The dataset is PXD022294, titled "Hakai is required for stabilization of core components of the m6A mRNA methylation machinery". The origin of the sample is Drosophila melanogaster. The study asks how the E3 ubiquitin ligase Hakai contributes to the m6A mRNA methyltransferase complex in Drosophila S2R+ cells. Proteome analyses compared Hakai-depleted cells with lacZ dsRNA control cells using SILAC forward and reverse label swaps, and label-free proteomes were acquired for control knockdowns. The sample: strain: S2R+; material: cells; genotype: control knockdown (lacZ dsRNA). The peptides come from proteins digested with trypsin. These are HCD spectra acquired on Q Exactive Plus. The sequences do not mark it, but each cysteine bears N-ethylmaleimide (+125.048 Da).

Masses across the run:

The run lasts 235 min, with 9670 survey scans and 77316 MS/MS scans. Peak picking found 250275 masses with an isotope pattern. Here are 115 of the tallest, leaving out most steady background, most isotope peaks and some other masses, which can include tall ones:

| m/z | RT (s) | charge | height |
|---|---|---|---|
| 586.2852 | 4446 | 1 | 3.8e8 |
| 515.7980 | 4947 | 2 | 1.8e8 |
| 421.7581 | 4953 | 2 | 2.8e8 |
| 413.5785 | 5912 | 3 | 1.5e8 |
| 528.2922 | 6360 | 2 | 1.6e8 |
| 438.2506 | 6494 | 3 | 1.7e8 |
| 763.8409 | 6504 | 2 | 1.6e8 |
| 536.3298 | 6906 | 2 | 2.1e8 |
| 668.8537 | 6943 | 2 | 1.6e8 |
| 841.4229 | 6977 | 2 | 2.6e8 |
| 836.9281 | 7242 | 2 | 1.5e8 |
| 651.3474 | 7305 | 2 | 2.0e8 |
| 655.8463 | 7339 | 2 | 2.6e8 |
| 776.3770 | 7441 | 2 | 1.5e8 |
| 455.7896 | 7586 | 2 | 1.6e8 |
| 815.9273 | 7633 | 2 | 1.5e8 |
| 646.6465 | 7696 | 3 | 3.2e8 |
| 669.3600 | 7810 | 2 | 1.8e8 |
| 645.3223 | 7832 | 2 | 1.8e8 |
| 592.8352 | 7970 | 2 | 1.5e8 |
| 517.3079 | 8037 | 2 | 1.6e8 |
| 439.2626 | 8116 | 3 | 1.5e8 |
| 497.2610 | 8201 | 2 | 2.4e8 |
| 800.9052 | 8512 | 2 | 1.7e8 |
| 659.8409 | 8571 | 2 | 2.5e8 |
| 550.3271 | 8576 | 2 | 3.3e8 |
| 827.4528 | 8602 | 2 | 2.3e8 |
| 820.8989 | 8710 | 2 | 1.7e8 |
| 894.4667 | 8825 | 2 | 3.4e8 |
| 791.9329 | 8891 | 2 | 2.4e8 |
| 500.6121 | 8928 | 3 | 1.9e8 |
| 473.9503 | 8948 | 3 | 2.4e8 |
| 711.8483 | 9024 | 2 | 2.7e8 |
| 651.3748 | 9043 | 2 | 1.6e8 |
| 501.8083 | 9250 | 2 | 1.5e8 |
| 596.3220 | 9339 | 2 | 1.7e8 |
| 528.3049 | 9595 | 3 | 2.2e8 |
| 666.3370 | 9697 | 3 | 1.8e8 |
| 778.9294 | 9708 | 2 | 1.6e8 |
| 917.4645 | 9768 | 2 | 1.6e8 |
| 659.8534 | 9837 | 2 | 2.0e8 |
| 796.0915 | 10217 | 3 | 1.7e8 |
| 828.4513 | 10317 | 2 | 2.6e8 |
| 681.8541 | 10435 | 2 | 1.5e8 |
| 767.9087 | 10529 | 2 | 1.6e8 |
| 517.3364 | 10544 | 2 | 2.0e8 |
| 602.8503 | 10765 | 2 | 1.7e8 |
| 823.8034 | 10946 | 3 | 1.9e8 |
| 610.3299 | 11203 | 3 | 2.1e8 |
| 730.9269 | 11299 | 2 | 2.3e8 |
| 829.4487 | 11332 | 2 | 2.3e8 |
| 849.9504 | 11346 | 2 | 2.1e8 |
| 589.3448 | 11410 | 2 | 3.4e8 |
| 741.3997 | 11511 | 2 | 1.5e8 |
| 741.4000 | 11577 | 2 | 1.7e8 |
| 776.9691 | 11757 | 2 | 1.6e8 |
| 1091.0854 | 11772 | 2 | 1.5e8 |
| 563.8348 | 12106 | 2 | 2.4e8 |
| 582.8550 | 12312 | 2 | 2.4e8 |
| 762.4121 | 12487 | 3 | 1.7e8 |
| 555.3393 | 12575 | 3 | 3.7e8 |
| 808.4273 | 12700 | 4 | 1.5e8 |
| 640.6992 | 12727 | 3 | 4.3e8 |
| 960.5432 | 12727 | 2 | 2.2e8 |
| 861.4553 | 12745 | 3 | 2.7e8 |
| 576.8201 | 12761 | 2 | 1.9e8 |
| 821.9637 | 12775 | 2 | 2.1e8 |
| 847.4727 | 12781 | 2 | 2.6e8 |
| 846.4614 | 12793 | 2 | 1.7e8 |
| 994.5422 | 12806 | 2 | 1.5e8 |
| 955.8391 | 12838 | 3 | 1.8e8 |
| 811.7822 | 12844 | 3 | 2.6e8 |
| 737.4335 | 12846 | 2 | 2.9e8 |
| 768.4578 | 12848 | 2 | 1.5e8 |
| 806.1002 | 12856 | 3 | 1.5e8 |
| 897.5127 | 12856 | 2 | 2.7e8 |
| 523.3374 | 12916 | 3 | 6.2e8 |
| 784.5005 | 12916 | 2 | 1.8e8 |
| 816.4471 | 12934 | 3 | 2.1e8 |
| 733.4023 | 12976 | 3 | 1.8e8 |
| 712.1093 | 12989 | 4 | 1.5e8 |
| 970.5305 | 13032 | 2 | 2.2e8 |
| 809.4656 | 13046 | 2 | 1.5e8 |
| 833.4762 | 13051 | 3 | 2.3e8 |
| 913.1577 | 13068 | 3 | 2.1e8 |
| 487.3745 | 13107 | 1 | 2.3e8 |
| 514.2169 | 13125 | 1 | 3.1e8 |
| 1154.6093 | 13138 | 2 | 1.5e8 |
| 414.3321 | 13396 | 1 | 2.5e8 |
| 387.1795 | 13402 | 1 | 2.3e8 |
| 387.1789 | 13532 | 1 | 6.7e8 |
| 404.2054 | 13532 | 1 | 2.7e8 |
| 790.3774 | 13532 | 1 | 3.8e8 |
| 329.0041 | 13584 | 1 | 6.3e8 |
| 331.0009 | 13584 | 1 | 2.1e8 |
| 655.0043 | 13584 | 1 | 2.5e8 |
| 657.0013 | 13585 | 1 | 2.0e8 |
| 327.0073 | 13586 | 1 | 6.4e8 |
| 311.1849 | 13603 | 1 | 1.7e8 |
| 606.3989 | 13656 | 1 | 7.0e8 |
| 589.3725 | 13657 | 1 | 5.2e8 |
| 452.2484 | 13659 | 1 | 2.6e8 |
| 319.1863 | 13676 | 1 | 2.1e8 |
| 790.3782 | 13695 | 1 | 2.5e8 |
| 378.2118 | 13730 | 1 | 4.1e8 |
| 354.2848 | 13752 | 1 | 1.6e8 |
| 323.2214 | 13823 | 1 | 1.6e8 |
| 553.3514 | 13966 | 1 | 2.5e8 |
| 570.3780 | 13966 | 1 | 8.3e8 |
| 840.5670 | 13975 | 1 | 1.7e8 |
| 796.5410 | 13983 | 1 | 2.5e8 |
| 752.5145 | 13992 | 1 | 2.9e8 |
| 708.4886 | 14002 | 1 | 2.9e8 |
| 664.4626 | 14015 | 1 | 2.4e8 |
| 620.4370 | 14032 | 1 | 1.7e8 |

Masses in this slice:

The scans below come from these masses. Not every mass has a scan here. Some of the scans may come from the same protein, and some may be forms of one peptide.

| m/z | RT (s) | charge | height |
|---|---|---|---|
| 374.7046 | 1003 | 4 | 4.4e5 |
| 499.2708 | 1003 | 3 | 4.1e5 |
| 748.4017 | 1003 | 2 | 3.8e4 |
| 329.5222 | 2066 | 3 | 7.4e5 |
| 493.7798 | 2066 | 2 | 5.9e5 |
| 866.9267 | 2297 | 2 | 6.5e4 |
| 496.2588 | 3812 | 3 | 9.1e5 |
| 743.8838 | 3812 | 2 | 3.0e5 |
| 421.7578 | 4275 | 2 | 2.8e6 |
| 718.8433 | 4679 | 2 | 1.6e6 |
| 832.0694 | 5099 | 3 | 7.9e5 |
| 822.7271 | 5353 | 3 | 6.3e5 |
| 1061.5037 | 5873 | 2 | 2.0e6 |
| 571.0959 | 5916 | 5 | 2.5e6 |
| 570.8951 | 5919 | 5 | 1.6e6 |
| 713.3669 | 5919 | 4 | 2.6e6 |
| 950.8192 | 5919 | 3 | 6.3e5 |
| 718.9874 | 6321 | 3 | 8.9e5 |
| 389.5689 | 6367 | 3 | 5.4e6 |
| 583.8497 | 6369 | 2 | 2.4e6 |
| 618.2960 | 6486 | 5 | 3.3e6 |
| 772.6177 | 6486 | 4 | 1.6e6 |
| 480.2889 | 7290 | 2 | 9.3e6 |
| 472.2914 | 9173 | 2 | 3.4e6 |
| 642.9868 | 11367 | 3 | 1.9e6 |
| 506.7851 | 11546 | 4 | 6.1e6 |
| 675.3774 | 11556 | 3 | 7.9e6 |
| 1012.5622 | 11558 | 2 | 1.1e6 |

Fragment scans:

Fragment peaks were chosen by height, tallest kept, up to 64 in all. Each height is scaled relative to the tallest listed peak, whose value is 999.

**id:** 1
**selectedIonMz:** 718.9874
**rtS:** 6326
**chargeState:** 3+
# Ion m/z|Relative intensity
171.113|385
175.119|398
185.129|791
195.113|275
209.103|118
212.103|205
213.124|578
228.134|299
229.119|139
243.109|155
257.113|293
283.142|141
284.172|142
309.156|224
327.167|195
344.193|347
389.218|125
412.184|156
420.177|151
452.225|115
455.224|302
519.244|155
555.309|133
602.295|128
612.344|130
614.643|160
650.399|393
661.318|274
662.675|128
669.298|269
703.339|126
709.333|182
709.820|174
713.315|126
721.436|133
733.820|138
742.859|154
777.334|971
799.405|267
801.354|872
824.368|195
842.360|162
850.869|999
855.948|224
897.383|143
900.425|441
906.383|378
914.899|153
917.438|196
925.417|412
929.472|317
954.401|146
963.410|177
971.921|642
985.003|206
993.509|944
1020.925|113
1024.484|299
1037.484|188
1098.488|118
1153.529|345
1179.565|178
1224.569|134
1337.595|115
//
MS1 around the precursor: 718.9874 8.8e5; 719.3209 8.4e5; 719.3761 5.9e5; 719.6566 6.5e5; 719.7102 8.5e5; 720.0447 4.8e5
Best match: (+26)-VSNQFSEANDHVGYENYR [80%]
Source protein: THO complex subunit 2 (tho2, E2QCS8), if the peptide is right
Peak labels:
y_1: 175.119
y_3: 452.225
y_6: 801.354
y_7: 900.425
y_8: 1037.484
y_8++: 519.244
y_11: 1337.595
y_11++: 669.298
y_12++: 733.820
y_13++: 777.334
y_14++: 850.869
y_15++: 914.899
y_16++: 971.921
b_2: 213.124
b_3: 327.167
b_4: 455.224
b_5: 602.295
y_14-NH3++: 842.360
y_15-NH3++: 906.383
y_16-NH3++: 963.410
b_2-H2O: 195.113
b_3-H2O: 309.156
a_2: 185.129
prec-NH3+++: 713.315
int. NQ: 243.109

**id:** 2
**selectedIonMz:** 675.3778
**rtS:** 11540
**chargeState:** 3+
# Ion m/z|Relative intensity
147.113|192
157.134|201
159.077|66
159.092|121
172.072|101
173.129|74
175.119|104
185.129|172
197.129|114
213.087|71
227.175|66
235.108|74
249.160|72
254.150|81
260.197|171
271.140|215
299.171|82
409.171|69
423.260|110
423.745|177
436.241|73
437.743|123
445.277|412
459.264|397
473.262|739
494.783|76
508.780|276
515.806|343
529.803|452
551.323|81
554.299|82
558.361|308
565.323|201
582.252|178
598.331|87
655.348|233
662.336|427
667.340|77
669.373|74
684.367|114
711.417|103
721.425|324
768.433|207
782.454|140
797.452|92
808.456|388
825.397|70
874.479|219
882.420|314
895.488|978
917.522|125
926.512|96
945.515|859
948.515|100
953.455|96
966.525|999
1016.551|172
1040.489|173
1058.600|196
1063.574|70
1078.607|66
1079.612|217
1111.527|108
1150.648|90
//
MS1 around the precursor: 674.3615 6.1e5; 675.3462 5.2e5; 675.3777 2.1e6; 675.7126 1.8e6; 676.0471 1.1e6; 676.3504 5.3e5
Best match: TKRPDLYAIASSYIGQLK [99%]
Source protein: THO complex subunit 2 (tho2, E2QCS8)
Peak labels:
y_1: 147.113
y_2: 260.197
y_4: 445.277
y_5: 558.361
y_6: 721.425
y_7: 808.456
y_8: 895.488
y_9: 966.525
y_10: 1079.612
y_11: 1150.648
b_5: 598.331
b_6: 711.417
b_7: 874.479
b_7++: 437.743
b_8: 945.515
b_8++: 473.262
b_9: 1058.600
b_9++: 529.803
b_10++: 565.323
y_9-H2O: 948.515
a_8: 917.522
prec-H2O+++: 669.373
int. AI-CO: 157.134
int. AS: 159.077
int. AI: 185.129
int. PD: 213.087
int. YA: 235.108
int. IGQ: 299.171
int. ASSY: 409.171

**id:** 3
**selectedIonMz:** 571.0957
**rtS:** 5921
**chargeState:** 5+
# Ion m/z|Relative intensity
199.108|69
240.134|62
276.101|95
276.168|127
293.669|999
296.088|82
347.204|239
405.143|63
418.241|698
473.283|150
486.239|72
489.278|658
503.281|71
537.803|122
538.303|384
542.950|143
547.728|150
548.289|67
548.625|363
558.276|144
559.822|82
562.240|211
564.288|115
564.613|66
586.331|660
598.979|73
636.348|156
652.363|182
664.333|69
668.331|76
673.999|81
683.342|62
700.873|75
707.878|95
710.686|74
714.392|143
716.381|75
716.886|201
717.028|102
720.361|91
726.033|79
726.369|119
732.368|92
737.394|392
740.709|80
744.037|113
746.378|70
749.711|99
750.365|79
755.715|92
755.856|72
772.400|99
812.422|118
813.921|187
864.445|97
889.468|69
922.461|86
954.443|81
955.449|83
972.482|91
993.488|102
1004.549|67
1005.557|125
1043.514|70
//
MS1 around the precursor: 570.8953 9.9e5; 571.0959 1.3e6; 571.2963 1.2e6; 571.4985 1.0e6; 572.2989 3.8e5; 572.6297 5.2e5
Best match: ESVFHQIAERPNKESPTSVGAPAAATR selected as M+1 [60%]
Source protein: THO complex subunit 2 (tho2, E2QCS8), if the peptide is right
Peak labels:
y_2: 276.168
y_3: 347.204
y_4: 418.241
y_5: 489.278
y_6: 586.331
y_6++: 293.669
y_8: 714.392
b_21+++: 755.715
int. APA: 240.134

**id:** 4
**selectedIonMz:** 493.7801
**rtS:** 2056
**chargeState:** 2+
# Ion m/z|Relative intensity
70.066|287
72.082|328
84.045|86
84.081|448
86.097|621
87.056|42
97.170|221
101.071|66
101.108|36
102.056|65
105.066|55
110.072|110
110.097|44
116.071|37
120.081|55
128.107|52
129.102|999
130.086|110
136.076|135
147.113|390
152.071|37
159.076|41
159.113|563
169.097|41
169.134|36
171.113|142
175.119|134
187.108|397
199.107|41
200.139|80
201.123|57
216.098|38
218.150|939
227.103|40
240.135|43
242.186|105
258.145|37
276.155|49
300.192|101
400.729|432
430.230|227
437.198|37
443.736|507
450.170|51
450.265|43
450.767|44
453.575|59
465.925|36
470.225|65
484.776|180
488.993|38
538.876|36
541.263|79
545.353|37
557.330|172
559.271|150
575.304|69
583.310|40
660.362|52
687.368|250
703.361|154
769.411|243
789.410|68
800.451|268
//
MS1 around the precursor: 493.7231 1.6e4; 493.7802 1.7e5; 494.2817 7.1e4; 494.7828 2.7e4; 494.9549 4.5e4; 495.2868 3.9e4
Best match: SVIKEPDAK [99%]
Source protein: THO complex subunit 2 (tho2, E2QCS8)
Peak labels:
y_1: 147.113
y_2: 218.150
y_4: 430.230
y_5: 559.271
y_6: 687.368
y_7: 800.451
y_7++: 400.729
y_8++: 450.265
b_2: 187.108
b_3: 300.192
b_5: 557.330
b_7: 769.411
y_1-H2O: 129.102
y_1-NH3: 130.086
y_2-H2O: 200.139
y_2-NH3: 201.123
y_5-H2O: 541.263
b_2-H2O: 169.097
a_2: 159.113
prec-H2O++: 484.776
int. EP-CO: 199.107
int. EP: 227.103
int. KE-H2O: 240.135
int. IK: 242.186
int. KE: 258.145
int. KEPD: 470.225
immonium P: 70.066
immonium V: 72.082
immonium E-H2O: 84.045
immonium K-NH3: 84.081
immonium L/I: 86.097
immonium K: 101.108
immonium E: 102.056
y_8++ 13C: 450.767

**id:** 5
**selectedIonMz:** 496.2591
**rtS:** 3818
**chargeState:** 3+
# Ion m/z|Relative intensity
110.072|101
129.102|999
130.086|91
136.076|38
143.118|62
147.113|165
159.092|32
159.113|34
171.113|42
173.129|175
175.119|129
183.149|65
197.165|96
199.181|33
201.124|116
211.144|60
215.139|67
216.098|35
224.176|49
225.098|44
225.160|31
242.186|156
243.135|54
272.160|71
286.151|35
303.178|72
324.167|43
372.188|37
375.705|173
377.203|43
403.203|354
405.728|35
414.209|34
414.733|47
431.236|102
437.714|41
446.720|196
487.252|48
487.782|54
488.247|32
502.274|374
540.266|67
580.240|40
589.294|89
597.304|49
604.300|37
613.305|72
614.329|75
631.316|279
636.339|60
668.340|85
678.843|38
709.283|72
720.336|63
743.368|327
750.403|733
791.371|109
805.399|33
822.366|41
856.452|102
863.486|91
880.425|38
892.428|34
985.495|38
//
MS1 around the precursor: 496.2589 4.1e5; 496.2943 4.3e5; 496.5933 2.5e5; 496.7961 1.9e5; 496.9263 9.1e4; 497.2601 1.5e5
Best match: SQRLEELEAQQR [99%]
Source protein: THO complex subunit 2 (tho2, E2QCS8)
Peak labels:
y_1: 175.119
y_2: 303.178
y_3: 431.236
y_4: 502.274
y_5: 631.316
y_10++: 636.339
b_2: 216.098
b_5: 614.329
b_6: 743.368
b_6++: 372.188
b_7: 856.452
b_8: 985.495
y_2-NH3: 286.151
y_3-NH3: 414.209
y_5-H2O: 613.305
b_5-NH3: 597.304
Looks chimeric with: SLAMTTPDR (2+), giving b_2 201.124, b_3 272.160, b_4 403.203, y_4 488.247, y_5 589.294, y_6 720.336, y_7 791.371

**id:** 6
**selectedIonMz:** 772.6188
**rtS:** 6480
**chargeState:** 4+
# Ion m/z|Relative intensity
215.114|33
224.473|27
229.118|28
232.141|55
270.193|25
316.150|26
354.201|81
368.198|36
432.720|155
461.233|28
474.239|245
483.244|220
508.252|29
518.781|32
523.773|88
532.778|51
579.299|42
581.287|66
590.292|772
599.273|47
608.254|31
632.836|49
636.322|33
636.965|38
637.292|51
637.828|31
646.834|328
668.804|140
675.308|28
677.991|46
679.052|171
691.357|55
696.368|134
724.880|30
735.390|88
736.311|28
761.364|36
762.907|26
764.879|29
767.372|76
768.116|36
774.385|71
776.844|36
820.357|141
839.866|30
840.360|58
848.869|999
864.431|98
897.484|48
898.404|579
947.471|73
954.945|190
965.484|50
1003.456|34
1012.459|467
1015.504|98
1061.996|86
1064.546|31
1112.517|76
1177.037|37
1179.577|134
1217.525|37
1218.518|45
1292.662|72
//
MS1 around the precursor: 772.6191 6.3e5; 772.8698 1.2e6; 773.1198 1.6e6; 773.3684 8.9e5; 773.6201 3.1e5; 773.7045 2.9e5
Best match: IRHGDGVETVDLVGSTDNRHYEEFEGR [99%]
Source protein: THO complex subunit 2 (tho2, E2QCS8)
Peak labels:
y_2: 232.141
y_4: 508.252
y_5: 637.292
y_10++: 668.804
y_12++: 776.844
y_13++: 820.357
y_14++: 848.869
y_15++: 898.404
y_15+++: 599.273
y_16++: 954.945
y_16+++: 636.965
y_17++: 1012.459
y_17+++: 675.308
y_18++: 1061.996
y_19++: 1112.517
y_20++: 1177.037
b_2: 270.193
b_5: 579.299
b_6: 636.322
b_7: 735.390
b_7++: 368.198
b_8: 864.431
b_8++: 432.720
b_9: 965.484
b_9++: 483.244
b_10: 1064.546
b_10++: 532.778
b_11: 1179.577
b_11++: 590.292
b_12: 1292.662
b_12++: 646.834
b_13++: 696.368
b_14++: 724.880
y_2-NH3: 215.114
y_14-H2O++: 839.866
y_14-NH3++: 840.360
y_17-H2O++: 1003.456
b_9-H2O: 947.471
b_9-H2O++: 474.239
b_10-H2O++: 523.773
b_11-H2O++: 581.287
b_12-H2O++: 637.828
prec-H2O++++: 768.116
int. VE: 229.118
int. TVD: 316.150

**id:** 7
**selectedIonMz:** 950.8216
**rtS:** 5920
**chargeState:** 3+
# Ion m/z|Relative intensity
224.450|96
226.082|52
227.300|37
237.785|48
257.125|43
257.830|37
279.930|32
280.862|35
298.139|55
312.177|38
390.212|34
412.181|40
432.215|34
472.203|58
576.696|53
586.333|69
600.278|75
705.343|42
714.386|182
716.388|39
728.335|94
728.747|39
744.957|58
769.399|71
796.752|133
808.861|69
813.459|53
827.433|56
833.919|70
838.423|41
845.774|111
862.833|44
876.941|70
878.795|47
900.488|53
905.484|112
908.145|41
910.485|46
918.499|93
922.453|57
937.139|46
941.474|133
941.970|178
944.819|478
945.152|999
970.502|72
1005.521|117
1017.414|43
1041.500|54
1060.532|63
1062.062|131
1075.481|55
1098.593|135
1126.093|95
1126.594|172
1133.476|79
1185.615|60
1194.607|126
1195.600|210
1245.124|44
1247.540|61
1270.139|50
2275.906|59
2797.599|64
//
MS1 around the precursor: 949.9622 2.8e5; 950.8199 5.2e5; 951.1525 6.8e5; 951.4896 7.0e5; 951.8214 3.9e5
Best match: ESVFHQIAERPNKESPTSVGAPAAATR [90%]
Source protein: THO complex subunit 2 (tho2, E2QCS8)
Peak labels:
y_6: 586.333
y_8: 714.386
y_9: 813.459
y_10: 900.488
y_12: 1098.593
y_13: 1185.615
y_17++: 827.433
y_18++: 905.484
y_20++: 1005.521
y_21++: 1062.062
y_22++: 1126.093
y_23++: 1194.607
y_24+++: 845.774
y_25+++: 878.795
b_5: 600.278
b_6: 728.335
b_9: 1041.500
b_15++: 876.941
b_3-H2O: 298.139
b_19-NH3++: 1060.532
prec-H2O+++: 944.819
prec-NH3+++: 945.152
y_22++ 13C: 1126.594

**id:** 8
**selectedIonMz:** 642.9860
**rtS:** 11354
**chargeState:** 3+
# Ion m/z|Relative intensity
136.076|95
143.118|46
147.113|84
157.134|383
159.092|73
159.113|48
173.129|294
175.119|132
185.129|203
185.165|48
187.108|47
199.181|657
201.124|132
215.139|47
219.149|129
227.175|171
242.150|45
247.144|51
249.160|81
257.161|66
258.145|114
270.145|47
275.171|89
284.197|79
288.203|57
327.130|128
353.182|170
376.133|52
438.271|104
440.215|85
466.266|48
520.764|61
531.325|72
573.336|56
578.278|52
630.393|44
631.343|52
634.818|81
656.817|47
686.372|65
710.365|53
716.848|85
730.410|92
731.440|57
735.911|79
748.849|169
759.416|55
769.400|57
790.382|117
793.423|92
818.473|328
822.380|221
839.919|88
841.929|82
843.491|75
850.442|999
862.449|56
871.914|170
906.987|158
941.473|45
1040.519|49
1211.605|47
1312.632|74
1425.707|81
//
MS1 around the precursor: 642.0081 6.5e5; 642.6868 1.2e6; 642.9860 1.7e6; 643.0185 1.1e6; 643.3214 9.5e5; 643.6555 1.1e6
Best match: AIVFCLDSKDFM(ox)QIR [99%]
Source protein: THO complex subunit 2 (tho2, E2QCS8)
Peak labels:
y_1: 175.119
y_2: 288.203
y_5: 710.365
y_8: 1040.519
y_8++: 520.764
y_9++: 578.278
y_10++: 634.818
y_11++: 748.849
y_12++: 822.380
y_13++: 871.914
b_2: 185.129
b_3: 284.197
y_11-CH4SO++: 716.848
y_12-CH4SO++: 790.382
y_13-CH4SO++: 839.919
a_2: 157.134

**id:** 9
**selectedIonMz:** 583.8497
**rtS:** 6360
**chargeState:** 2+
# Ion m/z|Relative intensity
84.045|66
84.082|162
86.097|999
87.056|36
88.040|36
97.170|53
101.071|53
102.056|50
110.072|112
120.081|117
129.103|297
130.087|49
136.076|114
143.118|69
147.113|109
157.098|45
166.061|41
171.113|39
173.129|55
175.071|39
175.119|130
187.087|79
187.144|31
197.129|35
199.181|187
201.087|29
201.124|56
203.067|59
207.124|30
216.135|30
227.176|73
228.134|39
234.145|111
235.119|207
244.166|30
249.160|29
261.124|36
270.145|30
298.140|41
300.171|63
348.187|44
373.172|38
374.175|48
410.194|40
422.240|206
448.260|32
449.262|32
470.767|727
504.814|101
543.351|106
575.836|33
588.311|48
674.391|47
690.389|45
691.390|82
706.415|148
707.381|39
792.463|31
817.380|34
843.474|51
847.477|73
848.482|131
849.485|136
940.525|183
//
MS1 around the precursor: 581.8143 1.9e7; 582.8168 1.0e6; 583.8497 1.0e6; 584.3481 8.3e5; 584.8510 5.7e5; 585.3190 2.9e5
Best match: ILPHYPVLSK [99%]
Source protein: THO complex subunit 2 (tho2, E2QCS8)
Peak labels:
y_1: 147.113
y_2: 234.145
y_5: 543.351
y_6: 706.415
y_7: 843.474
y_7++: 422.240
y_8: 940.525
y_8++: 470.767
b_2: 227.176
y_1-H2O: 129.103
y_1-NH3: 130.087
y_2-H2O: 216.135
a_2: 199.181
int. LS-CO: 173.129
int. PV: 197.129
int. LS: 201.124
int. PH-CO: 207.124
int. PH: 235.119
int. YP: 261.124
immonium K-NH3: 84.082
immonium L/I: 86.097
immonium H: 110.072
immonium Y: 136.076

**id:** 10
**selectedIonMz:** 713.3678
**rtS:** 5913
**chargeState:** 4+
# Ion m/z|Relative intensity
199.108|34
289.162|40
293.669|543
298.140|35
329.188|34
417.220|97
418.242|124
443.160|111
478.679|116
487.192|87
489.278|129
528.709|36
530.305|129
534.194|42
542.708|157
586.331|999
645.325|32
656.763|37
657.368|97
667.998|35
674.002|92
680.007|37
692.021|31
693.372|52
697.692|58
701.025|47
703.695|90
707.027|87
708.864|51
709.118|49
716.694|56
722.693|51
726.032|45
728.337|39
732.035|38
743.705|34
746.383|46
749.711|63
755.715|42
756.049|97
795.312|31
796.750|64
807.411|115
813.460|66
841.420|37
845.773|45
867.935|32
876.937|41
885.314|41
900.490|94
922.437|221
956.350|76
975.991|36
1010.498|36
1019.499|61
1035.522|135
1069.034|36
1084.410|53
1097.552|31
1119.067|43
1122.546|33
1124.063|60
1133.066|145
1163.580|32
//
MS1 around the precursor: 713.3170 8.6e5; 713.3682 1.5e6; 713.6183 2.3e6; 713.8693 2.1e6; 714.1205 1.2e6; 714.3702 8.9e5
The same neutral mass as scan 7, in a different charge state and at about the same time. The peaks in common include that scan's b_6, b_15++, y_6, y_9, y_10 and y_24+++.
Best match: ESVFHQIAERPNKESPTSVGAPAAATR [90%]
Source protein: THO complex subunit 2 (tho2, E2QCS8)
Peak labels:
y_4: 418.242
y_5: 489.278
y_6: 586.331
y_6++: 293.669
y_7: 657.368
y_7++: 329.188
y_9: 813.460
y_10: 900.490
y_23+++: 796.750
y_24+++: 845.773
b_6: 728.337
b_7: 841.420
b_15++: 876.937
b_17++: 975.991
b_18++: 1019.499
b_18+++: 680.007
b_19++: 1069.034
b_20++: 1097.552
b_20+++: 732.035
b_21++: 1133.066
b_21+++: 755.715
b_3-H2O: 298.140
b_15-H2O++: 867.935
b_18-H2O++: 1010.498
b_21-H2O++: 1124.063
prec-H2O++++: 708.864
prec-NH3++++: 709.118
int. PT: 199.108
b_21+++ 13C: 756.049

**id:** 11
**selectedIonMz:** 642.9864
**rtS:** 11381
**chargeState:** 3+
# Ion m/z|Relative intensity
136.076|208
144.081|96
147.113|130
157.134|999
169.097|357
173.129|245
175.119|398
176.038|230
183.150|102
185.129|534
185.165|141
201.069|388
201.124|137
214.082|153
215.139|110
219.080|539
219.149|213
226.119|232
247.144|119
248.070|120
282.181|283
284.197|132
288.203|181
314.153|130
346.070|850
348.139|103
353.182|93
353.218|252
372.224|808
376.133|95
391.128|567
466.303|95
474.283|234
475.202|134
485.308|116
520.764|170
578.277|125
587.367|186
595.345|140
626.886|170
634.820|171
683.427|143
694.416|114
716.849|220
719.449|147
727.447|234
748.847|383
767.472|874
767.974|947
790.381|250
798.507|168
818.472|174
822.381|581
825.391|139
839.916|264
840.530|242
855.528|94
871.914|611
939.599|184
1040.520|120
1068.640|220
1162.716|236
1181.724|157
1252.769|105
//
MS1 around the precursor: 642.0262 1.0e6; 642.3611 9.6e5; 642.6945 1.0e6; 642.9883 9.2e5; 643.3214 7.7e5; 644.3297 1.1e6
The same precursor as scan 8 and at about the same time. Shared peaks include scan 8's y_2, y_8, y_8++, y_9++, y_10++, y_11++, y_12++ and y_13++.
Best match: AIVFCLDSKDFM(ox)QIR [99%]
Source protein: THO complex subunit 2 (tho2, E2QCS8)
Peak labels:
y_1: 175.119
y_2: 288.203
y_6: 825.391
y_8: 1040.520
y_8++: 520.764
y_9++: 578.277
y_10++: 634.820
y_11++: 748.847
y_12++: 822.381
y_13++: 871.914
b_2: 185.129
b_3: 284.197
y_11-CH4SO++: 716.849
y_12-CH4SO++: 790.381
y_13-CH4SO++: 839.916
a_2: 157.134
int. VFC: 475.202

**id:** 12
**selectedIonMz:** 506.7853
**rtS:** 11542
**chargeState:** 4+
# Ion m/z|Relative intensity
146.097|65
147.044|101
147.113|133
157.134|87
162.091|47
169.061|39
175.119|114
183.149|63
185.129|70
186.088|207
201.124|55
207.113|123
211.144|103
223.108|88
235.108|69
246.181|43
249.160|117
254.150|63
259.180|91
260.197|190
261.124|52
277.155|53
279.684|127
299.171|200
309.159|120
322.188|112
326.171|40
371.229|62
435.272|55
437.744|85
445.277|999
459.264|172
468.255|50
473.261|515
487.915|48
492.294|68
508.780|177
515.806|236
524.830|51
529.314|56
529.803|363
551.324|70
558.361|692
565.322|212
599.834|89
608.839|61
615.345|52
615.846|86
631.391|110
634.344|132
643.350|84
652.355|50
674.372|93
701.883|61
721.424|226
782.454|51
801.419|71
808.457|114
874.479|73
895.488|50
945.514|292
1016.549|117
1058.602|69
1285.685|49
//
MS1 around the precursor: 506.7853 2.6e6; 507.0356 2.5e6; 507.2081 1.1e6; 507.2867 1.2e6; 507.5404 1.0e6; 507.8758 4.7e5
The same neutral mass as scan 2, at another charge and at about the same time. The peaks in common include scan 2's b_10++, y_1, y_2, y_4, y_5, y_6, y_7 and y_8.
Best match: TKRPDLYAIASSYIGQLK [99%]
Source protein: THO complex subunit 2 (tho2, E2QCS8)
Peak labels:
y_1: 147.113
y_2: 260.197
y_4: 445.277
y_5: 558.361
y_5++: 279.684
y_6: 721.424
y_7: 808.457
y_8: 895.488
b_7: 874.479
b_7++: 437.744
b_8: 945.514
b_8++: 473.261
b_9: 1058.602
b_9++: 529.803
b_10++: 565.322
b_11++: 608.839
b_12++: 652.355
y_3-NH3: 371.229
b_11-H2O++: 599.834
b_12-H2O: 1285.685
b_12-H2O++: 643.350
int. AI-CO: 157.134
int. AI: 185.129
int. GQ: 186.088
int. YA-CO: 207.113
int. YA: 235.108
int. LY-CO: 249.160
int. LY: 277.155
int. IGQ: 299.171
int. PDL: 326.171

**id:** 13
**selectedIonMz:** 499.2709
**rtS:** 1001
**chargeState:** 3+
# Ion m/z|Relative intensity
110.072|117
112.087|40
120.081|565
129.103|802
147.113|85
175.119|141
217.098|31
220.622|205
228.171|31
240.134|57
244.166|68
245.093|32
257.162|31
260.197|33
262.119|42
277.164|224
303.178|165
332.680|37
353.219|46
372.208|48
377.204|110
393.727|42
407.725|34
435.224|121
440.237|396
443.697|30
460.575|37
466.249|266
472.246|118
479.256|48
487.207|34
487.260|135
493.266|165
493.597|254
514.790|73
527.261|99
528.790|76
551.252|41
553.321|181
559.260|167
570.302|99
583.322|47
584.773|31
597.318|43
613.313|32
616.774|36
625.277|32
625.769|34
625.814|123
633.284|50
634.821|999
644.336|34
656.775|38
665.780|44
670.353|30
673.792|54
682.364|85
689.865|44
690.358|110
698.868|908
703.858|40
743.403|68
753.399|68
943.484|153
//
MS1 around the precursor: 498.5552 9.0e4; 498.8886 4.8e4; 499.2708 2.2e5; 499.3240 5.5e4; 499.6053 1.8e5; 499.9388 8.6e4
Best match: VKERTEAELHQR [99%]
Source protein: THO complex subunit 2 (tho2, E2QCS8)
Peak labels:
y_1: 175.119
y_2: 303.178
y_3: 440.237
y_3++: 220.622
y_4: 553.321
y_4++: 277.164
y_5: 682.364
y_6: 753.399
y_6++: 377.204
y_9++: 570.302
y_10++: 634.821
y_11++: 698.868
y_11+++: 466.249
b_2: 228.171
b_4++: 257.162
b_6: 743.403
b_6++: 372.208
b_7++: 407.725
b_8: 943.484
b_8++: 472.246
b_9++: 528.790
b_10++: 597.318
y_5-H2O++: 332.680
y_10-H2O++: 625.814
y_11-H2O++: 689.865
y_11-NH3++: 690.358
prec-H2O+++: 493.266
prec-NH3+++: 493.597
immonium H: 110.072
immonium R-NH3: 112.087

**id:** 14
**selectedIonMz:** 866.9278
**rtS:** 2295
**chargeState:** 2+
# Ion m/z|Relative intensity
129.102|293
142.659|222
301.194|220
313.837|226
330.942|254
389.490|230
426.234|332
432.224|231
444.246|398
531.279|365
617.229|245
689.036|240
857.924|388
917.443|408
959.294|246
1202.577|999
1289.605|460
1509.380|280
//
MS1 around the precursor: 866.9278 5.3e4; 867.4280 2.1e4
Best match: SDKLSPTSPSGNTQGTR [60%]
Source protein: THO complex subunit 2 (tho2, E2QCS8), if the peptide is right
Peak labels:
y_9: 917.443
y_12: 1202.577
y_13: 1289.605
b_4: 444.246
b_5: 531.279
b_4-H2O: 426.234
prec-H2O++: 857.924

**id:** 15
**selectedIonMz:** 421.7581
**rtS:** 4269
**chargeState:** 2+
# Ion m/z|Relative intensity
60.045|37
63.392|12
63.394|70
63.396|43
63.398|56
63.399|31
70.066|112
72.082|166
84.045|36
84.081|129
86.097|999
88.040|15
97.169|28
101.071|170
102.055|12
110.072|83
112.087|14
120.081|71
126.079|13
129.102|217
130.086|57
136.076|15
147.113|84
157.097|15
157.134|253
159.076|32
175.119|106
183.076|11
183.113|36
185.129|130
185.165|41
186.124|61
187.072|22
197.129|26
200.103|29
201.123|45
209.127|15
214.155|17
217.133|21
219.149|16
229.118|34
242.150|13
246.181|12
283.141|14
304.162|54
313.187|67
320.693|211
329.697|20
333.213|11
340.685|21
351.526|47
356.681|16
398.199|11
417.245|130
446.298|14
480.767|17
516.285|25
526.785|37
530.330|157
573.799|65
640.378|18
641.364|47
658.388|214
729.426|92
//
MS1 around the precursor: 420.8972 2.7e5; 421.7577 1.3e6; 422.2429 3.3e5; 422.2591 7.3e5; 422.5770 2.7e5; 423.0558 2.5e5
Best match: LAQIIER [98%]
Source protein: THO complex subunit 2 (tho2, E2QCS8)
Peak labels:
y_1: 175.119
y_2: 304.162
y_3: 417.245
y_4: 530.330
y_5: 658.388
y_5++: 329.697
y_6: 729.426
b_2: 185.129
b_3: 313.187
y_5-H2O: 640.378
y_5-NH3: 641.364
y_5-H2O++: 320.693
a_2: 157.134
int. AQ: 200.103
int. QI-CO: 214.155
int. QI: 242.150
immonium E-H2O: 84.045
immonium L/I: 86.097
immonium Q: 101.071
immonium E: 102.055
immonium R-NH3: 112.087

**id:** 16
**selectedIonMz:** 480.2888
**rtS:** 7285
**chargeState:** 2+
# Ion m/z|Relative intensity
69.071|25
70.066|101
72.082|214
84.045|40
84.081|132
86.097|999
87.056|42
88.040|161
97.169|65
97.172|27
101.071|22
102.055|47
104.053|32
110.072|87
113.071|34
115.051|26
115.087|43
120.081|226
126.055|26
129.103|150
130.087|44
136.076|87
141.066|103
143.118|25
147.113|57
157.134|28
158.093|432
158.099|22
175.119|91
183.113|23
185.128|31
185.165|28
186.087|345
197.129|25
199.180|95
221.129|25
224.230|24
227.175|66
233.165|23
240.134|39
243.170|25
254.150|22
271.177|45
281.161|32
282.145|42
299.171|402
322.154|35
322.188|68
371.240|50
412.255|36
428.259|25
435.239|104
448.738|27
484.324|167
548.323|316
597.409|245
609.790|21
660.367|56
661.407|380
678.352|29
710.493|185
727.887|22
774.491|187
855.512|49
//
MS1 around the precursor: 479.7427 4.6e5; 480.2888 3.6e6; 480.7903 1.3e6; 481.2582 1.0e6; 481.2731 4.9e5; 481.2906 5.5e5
Best match: NALIILM(ox)R [99%]
Source protein: THO complex subunit 2 (tho2, E2QCS8)
Peak labels:
y_1: 175.119
y_2: 322.154
y_3: 435.239
y_4: 548.323
y_5: 661.407
y_6: 774.491
b_2: 186.087
b_3: 299.171
b_4: 412.255
y_3-CH4SO: 371.240
y_4-CH4SO: 484.324
y_5-CH4SO: 597.409
y_6-CH4SO: 710.493
b_3-H2O: 281.161
b_3-NH3: 282.145
a_1: 87.056
a_2: 158.093
a_3: 271.177
int. AL-CO: 157.134
int. AL: 185.128
int. LI-CO: 199.180
int. LI: 227.175
immonium L/I: 86.097
immonium M: 104.053

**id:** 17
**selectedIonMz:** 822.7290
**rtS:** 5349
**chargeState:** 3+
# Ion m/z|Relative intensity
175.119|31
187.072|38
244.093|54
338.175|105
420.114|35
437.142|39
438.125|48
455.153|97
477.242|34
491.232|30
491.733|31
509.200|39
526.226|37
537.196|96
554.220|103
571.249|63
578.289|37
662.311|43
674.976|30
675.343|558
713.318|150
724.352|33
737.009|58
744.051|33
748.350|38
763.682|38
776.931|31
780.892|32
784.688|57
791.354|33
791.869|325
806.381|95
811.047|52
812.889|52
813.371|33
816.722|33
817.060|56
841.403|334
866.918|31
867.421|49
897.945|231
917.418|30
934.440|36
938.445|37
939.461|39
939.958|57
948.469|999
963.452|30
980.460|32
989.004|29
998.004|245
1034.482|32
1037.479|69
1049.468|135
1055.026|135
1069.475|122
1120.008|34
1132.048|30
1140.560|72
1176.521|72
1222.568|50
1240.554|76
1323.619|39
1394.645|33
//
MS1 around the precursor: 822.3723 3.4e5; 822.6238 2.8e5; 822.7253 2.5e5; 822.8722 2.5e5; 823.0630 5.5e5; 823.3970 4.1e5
Best match: GEGNNVTLVSTATSTASNNERESK [99%]
Source protein: THO complex subunit 2 (tho2, E2QCS8)
Peak labels:
y_8: 963.452
y_9: 1034.482
y_11: 1222.568
y_12: 1323.619
y_12++: 662.311
y_13: 1394.645
y_14++: 748.350
y_15++: 791.869
y_16++: 841.403
y_17++: 897.945
y_18++: 948.469
y_19++: 998.004
y_20++: 1055.026
y_22++: 1140.560
b_2: 187.072
b_3: 244.093
b_6: 571.249
y_18-H2O++: 939.461
y_18-NH3++: 939.958
y_19-H2O++: 989.004
y_22-NH3++: 1132.048
b_5-NH3: 455.153
b_6-NH3: 554.220
b_9-NH3: 867.421
prec-H2O+++: 816.722
prec-NH3+++: 817.060

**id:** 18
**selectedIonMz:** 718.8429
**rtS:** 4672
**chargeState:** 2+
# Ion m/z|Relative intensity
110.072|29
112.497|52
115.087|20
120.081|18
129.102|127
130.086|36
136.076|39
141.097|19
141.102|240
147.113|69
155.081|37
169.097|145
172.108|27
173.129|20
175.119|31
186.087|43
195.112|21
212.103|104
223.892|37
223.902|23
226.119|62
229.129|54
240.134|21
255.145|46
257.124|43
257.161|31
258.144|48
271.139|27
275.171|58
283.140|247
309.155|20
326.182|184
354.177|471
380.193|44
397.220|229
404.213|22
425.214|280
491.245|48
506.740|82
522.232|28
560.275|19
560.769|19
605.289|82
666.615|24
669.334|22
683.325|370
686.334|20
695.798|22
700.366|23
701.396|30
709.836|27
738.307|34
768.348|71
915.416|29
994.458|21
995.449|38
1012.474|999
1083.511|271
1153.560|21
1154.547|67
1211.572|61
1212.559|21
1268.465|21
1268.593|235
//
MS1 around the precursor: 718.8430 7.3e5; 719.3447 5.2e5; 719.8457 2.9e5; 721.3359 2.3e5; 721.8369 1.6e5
Best match: APGGAAPFYNSEQK [99%]
Source protein: THO complex subunit 2 (tho2, E2QCS8)
Peak labels:
y_1: 147.113
y_2: 275.171
y_3: 404.213
y_4: 491.245
y_5: 605.289
y_6: 768.348
y_7: 915.416
y_8: 1012.474
y_8++: 506.740
y_9: 1083.511
y_10: 1154.547
y_11: 1211.572
y_12: 1268.593
y_13++: 683.325
b_2: 169.097
b_3: 226.119
b_4: 283.140
b_5: 354.177
b_6: 425.214
b_8: 669.334
y_1-H2O: 129.102
y_1-NH3: 130.086
y_2-H2O: 257.161
y_2-NH3: 258.144
y_8-H2O: 994.458
y_8-NH3: 995.449
a_2: 141.102
a_4: 255.145
a_5: 326.182
a_6: 397.220
prec-H2O++: 709.836
int. PG: 155.081
int. GGA: 186.087
int. PGG: 212.103
int. AAP: 240.134
int. GGAA: 257.124
int. PFYN: 522.232
int. PFYNSE: 738.307
immonium F: 120.081
immonium Y: 136.076

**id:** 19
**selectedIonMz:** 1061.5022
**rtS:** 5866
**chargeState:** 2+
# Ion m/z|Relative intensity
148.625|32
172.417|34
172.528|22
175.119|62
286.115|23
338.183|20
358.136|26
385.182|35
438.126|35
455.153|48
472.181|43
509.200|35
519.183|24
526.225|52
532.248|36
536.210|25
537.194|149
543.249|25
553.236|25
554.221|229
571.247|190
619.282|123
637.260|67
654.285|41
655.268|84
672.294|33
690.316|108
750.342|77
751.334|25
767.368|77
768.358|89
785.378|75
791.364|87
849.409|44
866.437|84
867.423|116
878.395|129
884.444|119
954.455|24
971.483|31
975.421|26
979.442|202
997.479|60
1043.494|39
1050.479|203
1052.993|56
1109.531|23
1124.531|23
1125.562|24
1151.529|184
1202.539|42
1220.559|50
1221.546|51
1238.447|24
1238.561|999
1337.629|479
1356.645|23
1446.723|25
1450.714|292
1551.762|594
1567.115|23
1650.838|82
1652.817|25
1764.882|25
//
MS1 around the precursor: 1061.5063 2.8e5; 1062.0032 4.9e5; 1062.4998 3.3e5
Against scan 17, this peptide measures about 344.18 Da lighter. Recurring here: scan 17's b_6. Shifted by that mass: scan 17's y_8 to 619.282 (y_5 here), y_9 to 690.316 (y_6 here), y_11 to 878.395 (y_8 here), y_12 to 979.442 (y_9 here), y_13 to 1050.479 (y_10 here).
Best match: GEGNNVTLVSTATSTASNNER [99%]
Source protein: THO complex subunit 2 (tho2, E2QCS8)
Peak labels:
y_1: 175.119
y_4: 532.248
y_5: 619.282
y_6: 690.316
y_7: 791.364
y_8: 878.395
y_9: 979.442
y_10: 1050.479
y_11: 1151.529
y_12: 1238.561
y_13: 1337.629
y_14: 1450.714
y_15: 1551.762
y_16: 1650.838
y_17: 1764.882
b_4: 358.136
b_5: 472.181
b_6: 571.247
b_7: 672.294
b_8: 785.378
b_9: 884.444
b_10: 971.483
y_12-H2O: 1220.559
b_5-NH3: 455.153
b_6-H2O: 553.236
b_6-NH3: 554.221
b_7-H2O: 654.285
b_7-NH3: 655.268
b_8-H2O: 767.368
b_8-NH3: 768.358
b_9-H2O: 866.437
b_9-NH3: 867.423
b_10-NH3: 954.455
b_12-H2O: 1125.562
a_6: 543.249
prec-NH3++: 1052.993
int. GNN: 286.115
int. GNNV: 385.182

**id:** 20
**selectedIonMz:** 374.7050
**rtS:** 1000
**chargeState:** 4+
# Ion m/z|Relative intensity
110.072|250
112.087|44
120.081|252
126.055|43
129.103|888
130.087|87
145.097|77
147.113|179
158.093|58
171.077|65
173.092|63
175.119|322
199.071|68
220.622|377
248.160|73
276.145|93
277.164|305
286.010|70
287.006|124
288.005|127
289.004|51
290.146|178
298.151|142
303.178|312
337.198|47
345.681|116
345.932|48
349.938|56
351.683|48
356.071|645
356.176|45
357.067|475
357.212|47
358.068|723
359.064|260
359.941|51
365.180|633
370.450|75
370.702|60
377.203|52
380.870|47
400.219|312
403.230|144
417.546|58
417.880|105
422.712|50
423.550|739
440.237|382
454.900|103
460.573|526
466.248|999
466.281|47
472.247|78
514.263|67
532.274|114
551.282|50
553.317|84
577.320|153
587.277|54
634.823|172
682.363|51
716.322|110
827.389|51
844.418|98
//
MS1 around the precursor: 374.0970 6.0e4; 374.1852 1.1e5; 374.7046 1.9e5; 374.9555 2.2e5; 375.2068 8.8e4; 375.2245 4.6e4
The same neutral mass as scan 13, at another charge and at about the same time. Shared peaks include scan 13's y_3, y_3++, y_4, y_4++, y_5, y_6++, y_10++ and y_11+++.
Best match: VKERTEAELHQR [99%]
Source protein: THO complex subunit 2 (tho2, E2QCS8)
Peak labels:
y_1: 175.119
y_2: 303.178
y_3: 440.237
y_3++: 220.622
y_4: 553.317
y_4++: 277.164
y_5: 682.363
y_6++: 377.203
y_10++: 634.823
y_10+++: 423.550
y_11+++: 466.248
y_11++++: 349.938
b_3: 357.212
b_8++: 472.247
y_1-NH3: 158.093
prec-NH3++++: 370.450
immonium H: 110.072
immonium R-NH3: 112.087
prec-NH3++++ 13C: 370.702

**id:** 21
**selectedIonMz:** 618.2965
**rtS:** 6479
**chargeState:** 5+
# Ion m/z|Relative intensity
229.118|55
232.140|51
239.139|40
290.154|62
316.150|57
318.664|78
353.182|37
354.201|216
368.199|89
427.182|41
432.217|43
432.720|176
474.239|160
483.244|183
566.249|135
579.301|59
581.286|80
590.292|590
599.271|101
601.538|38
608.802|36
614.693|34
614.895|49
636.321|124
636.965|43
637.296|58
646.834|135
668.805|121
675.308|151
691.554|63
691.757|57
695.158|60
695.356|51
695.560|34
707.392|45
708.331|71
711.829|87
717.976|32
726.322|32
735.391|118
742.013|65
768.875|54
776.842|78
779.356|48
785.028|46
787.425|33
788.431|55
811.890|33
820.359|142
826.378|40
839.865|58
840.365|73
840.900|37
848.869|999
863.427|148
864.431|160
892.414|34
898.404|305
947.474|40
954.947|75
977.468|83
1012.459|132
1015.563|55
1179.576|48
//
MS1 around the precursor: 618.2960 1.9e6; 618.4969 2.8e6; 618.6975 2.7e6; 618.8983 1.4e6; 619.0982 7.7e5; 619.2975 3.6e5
The same neutral mass as scan 6, in a different charge state and at about the same time. Recurring here: that scan's y_13++, y_14++, y_15++, y_15+++, y_16++, y_16+++, y_17++ and y_17+++.
Best match: IRHGDGVETVDLVGSTDNRHYEEFEGR [99%]
Source protein: THO complex subunit 2 (tho2, E2QCS8)
Peak labels:
y_2: 232.140
y_5: 637.296
y_10++: 668.805
y_11++: 726.322
y_12++: 776.842
y_13++: 820.359
y_14++: 848.869
y_14+++: 566.249
y_15++: 898.404
y_15+++: 599.271
y_16++: 954.947
y_16+++: 636.965
y_17++: 1012.459
y_17+++: 675.308
y_18+++: 708.331
y_19+++: 742.013
y_20+++: 785.028
b_5: 579.301
b_5++: 290.154
b_6: 636.321
b_6++: 318.664
b_7: 735.391
b_7++: 368.199
b_8: 864.431
b_8++: 432.720
b_9++: 483.244
b_11: 1179.576
b_11++: 590.292
b_12++: 646.834
y_14-H2O++: 839.865
b_9-H2O: 947.474
b_9-H2O++: 474.239
b_11-H2O++: 581.286
a_7: 707.392
prec-H2O^5: 614.693
prec-NH3^5: 614.895
int. VE: 229.118
int. TVD: 316.150
y_14-H2O++ 13C: 840.365

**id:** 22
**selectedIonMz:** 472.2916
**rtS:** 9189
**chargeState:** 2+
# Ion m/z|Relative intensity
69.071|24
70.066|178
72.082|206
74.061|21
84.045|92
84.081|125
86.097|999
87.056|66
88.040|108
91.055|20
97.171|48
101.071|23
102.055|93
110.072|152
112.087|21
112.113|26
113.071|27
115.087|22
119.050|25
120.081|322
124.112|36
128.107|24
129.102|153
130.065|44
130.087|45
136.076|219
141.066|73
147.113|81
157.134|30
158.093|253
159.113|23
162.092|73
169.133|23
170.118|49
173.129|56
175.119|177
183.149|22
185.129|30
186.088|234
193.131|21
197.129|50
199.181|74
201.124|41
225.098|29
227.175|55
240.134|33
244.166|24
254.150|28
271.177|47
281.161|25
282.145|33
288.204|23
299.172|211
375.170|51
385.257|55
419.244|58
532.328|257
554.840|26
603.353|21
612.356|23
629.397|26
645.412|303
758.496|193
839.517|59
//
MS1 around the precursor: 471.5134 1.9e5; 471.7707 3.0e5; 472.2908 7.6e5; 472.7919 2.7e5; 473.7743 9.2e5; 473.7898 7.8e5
Against scan 16, the neutral mass is about 15.99 Da lighter. Shared peaks include scan 16's b_2, b_3 and y_1. Shifted by that mass: scan 16's y_3 to 419.244, y_4 to 532.328, y_5 to 645.412, y_6 to 758.496.
Best match: NALIILMR [95%]
Source protein: THO complex subunit 2 (tho2, E2QCS8)
Peak labels:
y_1: 175.119
y_3: 419.244
y_4: 532.328
y_5: 645.412
y_6: 758.496
b_2: 186.088
b_3: 299.172
b_3-H2O: 281.161
b_3-NH3: 282.145
a_1: 87.056
a_2: 158.093
a_3: 271.177
int. AL-CO: 157.134
int. AL: 185.129
int. LI-CO: 199.181
int. LI: 227.175
immonium L/I: 86.097
immonium R-NH3: 112.087

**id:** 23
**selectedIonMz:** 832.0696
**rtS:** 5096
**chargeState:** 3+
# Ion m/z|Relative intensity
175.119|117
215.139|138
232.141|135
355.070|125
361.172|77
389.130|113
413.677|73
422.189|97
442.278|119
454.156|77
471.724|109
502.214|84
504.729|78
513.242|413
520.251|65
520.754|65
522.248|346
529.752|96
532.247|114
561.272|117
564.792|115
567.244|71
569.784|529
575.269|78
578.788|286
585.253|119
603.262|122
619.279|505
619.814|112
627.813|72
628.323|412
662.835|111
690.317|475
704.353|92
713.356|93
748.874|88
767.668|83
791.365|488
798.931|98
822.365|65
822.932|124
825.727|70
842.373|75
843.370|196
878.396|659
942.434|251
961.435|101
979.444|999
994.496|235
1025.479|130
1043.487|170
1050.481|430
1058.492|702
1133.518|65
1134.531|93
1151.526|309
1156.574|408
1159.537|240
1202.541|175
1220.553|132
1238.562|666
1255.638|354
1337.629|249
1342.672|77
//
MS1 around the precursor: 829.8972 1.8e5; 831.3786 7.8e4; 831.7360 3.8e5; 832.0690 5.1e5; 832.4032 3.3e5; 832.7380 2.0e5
Best match: SQRGEGNNVTLVSTATSTASNNER selected as M+1 [99%]
Source protein: THO complex subunit 2 (tho2, E2QCS8)
Peak labels:
y_1: 175.119
y_4: 532.247
y_5: 619.279
y_6: 690.317
y_7: 791.365
y_8: 878.396
y_9: 979.444
y_10: 1050.481
y_11: 1151.526
y_12: 1238.562
y_13: 1337.629
b_8: 843.370
b_8++: 422.189
b_9: 942.434
b_9++: 471.724
b_10: 1043.487
b_10++: 522.248
b_11: 1156.574
b_11++: 578.788
b_12: 1255.638
b_12++: 628.323
b_13: 1342.672
y_9-H2O: 961.435
y_11-H2O: 1133.518
y_12-H2O: 1220.553
b_8-NH3++: 413.677
b_10-H2O: 1025.479
b_10-H2O++: 513.242
b_11-H2O++: 569.784
b_12-NH3++: 619.814
b_13-H2O++: 662.835
b_14-H2O++: 713.356
b_15-H2O++: 748.874
prec-H2O+++: 825.727
int. TL: 215.139
int. STAT: 361.172
y_11-H2O 13C: 1134.531

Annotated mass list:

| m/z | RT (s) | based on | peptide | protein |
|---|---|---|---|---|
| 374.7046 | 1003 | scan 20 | VKERTEAELHQR | tho2 |
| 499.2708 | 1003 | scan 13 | VKERTEAELHQR | tho2 |
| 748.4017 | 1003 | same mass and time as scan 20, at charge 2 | VKERTEAELHQR | tho2 |
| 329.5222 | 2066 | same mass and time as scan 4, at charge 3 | SVIKEPDAK | tho2 |
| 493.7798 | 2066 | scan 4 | SVIKEPDAK | tho2 |
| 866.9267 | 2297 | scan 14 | SDKLSPTSPSGNTQGTR (uncertain) | tho2, if the peptide is right |
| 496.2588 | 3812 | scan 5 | SQRLEELEAQQR | tho2 |
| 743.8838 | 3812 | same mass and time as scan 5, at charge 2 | SQRLEELEAQQR | tho2 |
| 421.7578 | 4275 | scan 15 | LAQIIER | tho2 |
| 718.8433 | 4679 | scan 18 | APGGAAPFYNSEQK | tho2 |
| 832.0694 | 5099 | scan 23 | SQRGEGNNVTLVSTATSTASNNER selected as M+1 | tho2 |
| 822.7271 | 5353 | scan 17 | GEGNNVTLVSTATSTASNNERESK | tho2 |
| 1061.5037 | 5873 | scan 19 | GEGNNVTLVSTATSTASNNER | tho2 |
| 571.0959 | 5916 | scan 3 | ESVFHQIAERPNKESPTSVGAPAAATR selected as M+1 (uncertain) | tho2, if the peptide is right |
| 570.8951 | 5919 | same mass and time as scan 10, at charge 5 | ESVFHQIAERPNKESPTSVGAPAAATR | tho2 |
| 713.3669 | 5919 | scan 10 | ESVFHQIAERPNKESPTSVGAPAAATR | tho2 |
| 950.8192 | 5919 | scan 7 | ESVFHQIAERPNKESPTSVGAPAAATR | tho2 |
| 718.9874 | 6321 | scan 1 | (+26)-VSNQFSEANDHVGYENYR (uncertain) | tho2, if the peptide is right |
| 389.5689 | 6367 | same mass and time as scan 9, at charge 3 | ILPHYPVLSK | tho2 |
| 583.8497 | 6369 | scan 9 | ILPHYPVLSK | tho2 |
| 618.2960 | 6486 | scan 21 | IRHGDGVETVDLVGSTDNRHYEEFEGR | tho2 |
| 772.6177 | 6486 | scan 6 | IRHGDGVETVDLVGSTDNRHYEEFEGR | tho2 |
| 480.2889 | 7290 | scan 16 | NALIILM(ox)R | tho2 |
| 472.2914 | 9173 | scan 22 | NALIILMR | tho2 |
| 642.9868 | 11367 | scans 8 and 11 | AIVFCLDSKDFM(ox)QIR | tho2 |
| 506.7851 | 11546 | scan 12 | TKRPDLYAIASSYIGQLK | tho2 |
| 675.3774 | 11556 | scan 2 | TKRPDLYAIASSYIGQLK | tho2 |
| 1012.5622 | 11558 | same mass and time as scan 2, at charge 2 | TKRPDLYAIASSYIGQLK | tho2 |

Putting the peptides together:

- Scans 2, 4, 5, 6, 7, 8, 9, 10, 11, 12, 13, 15, 16, 17, 18, 19, 20, 21, 22 and 23: 14 peptides of THO complex subunit 2 (tho2, E2QCS8). These scans cover residues 1174-1213, 1224-1241, 1250-1276, 1294-1316, 1326-1352, 1416-1427, 1432-1443 and 1457-1483 of its 1642 residues. Scans 1, 3 and 14 may belong here too.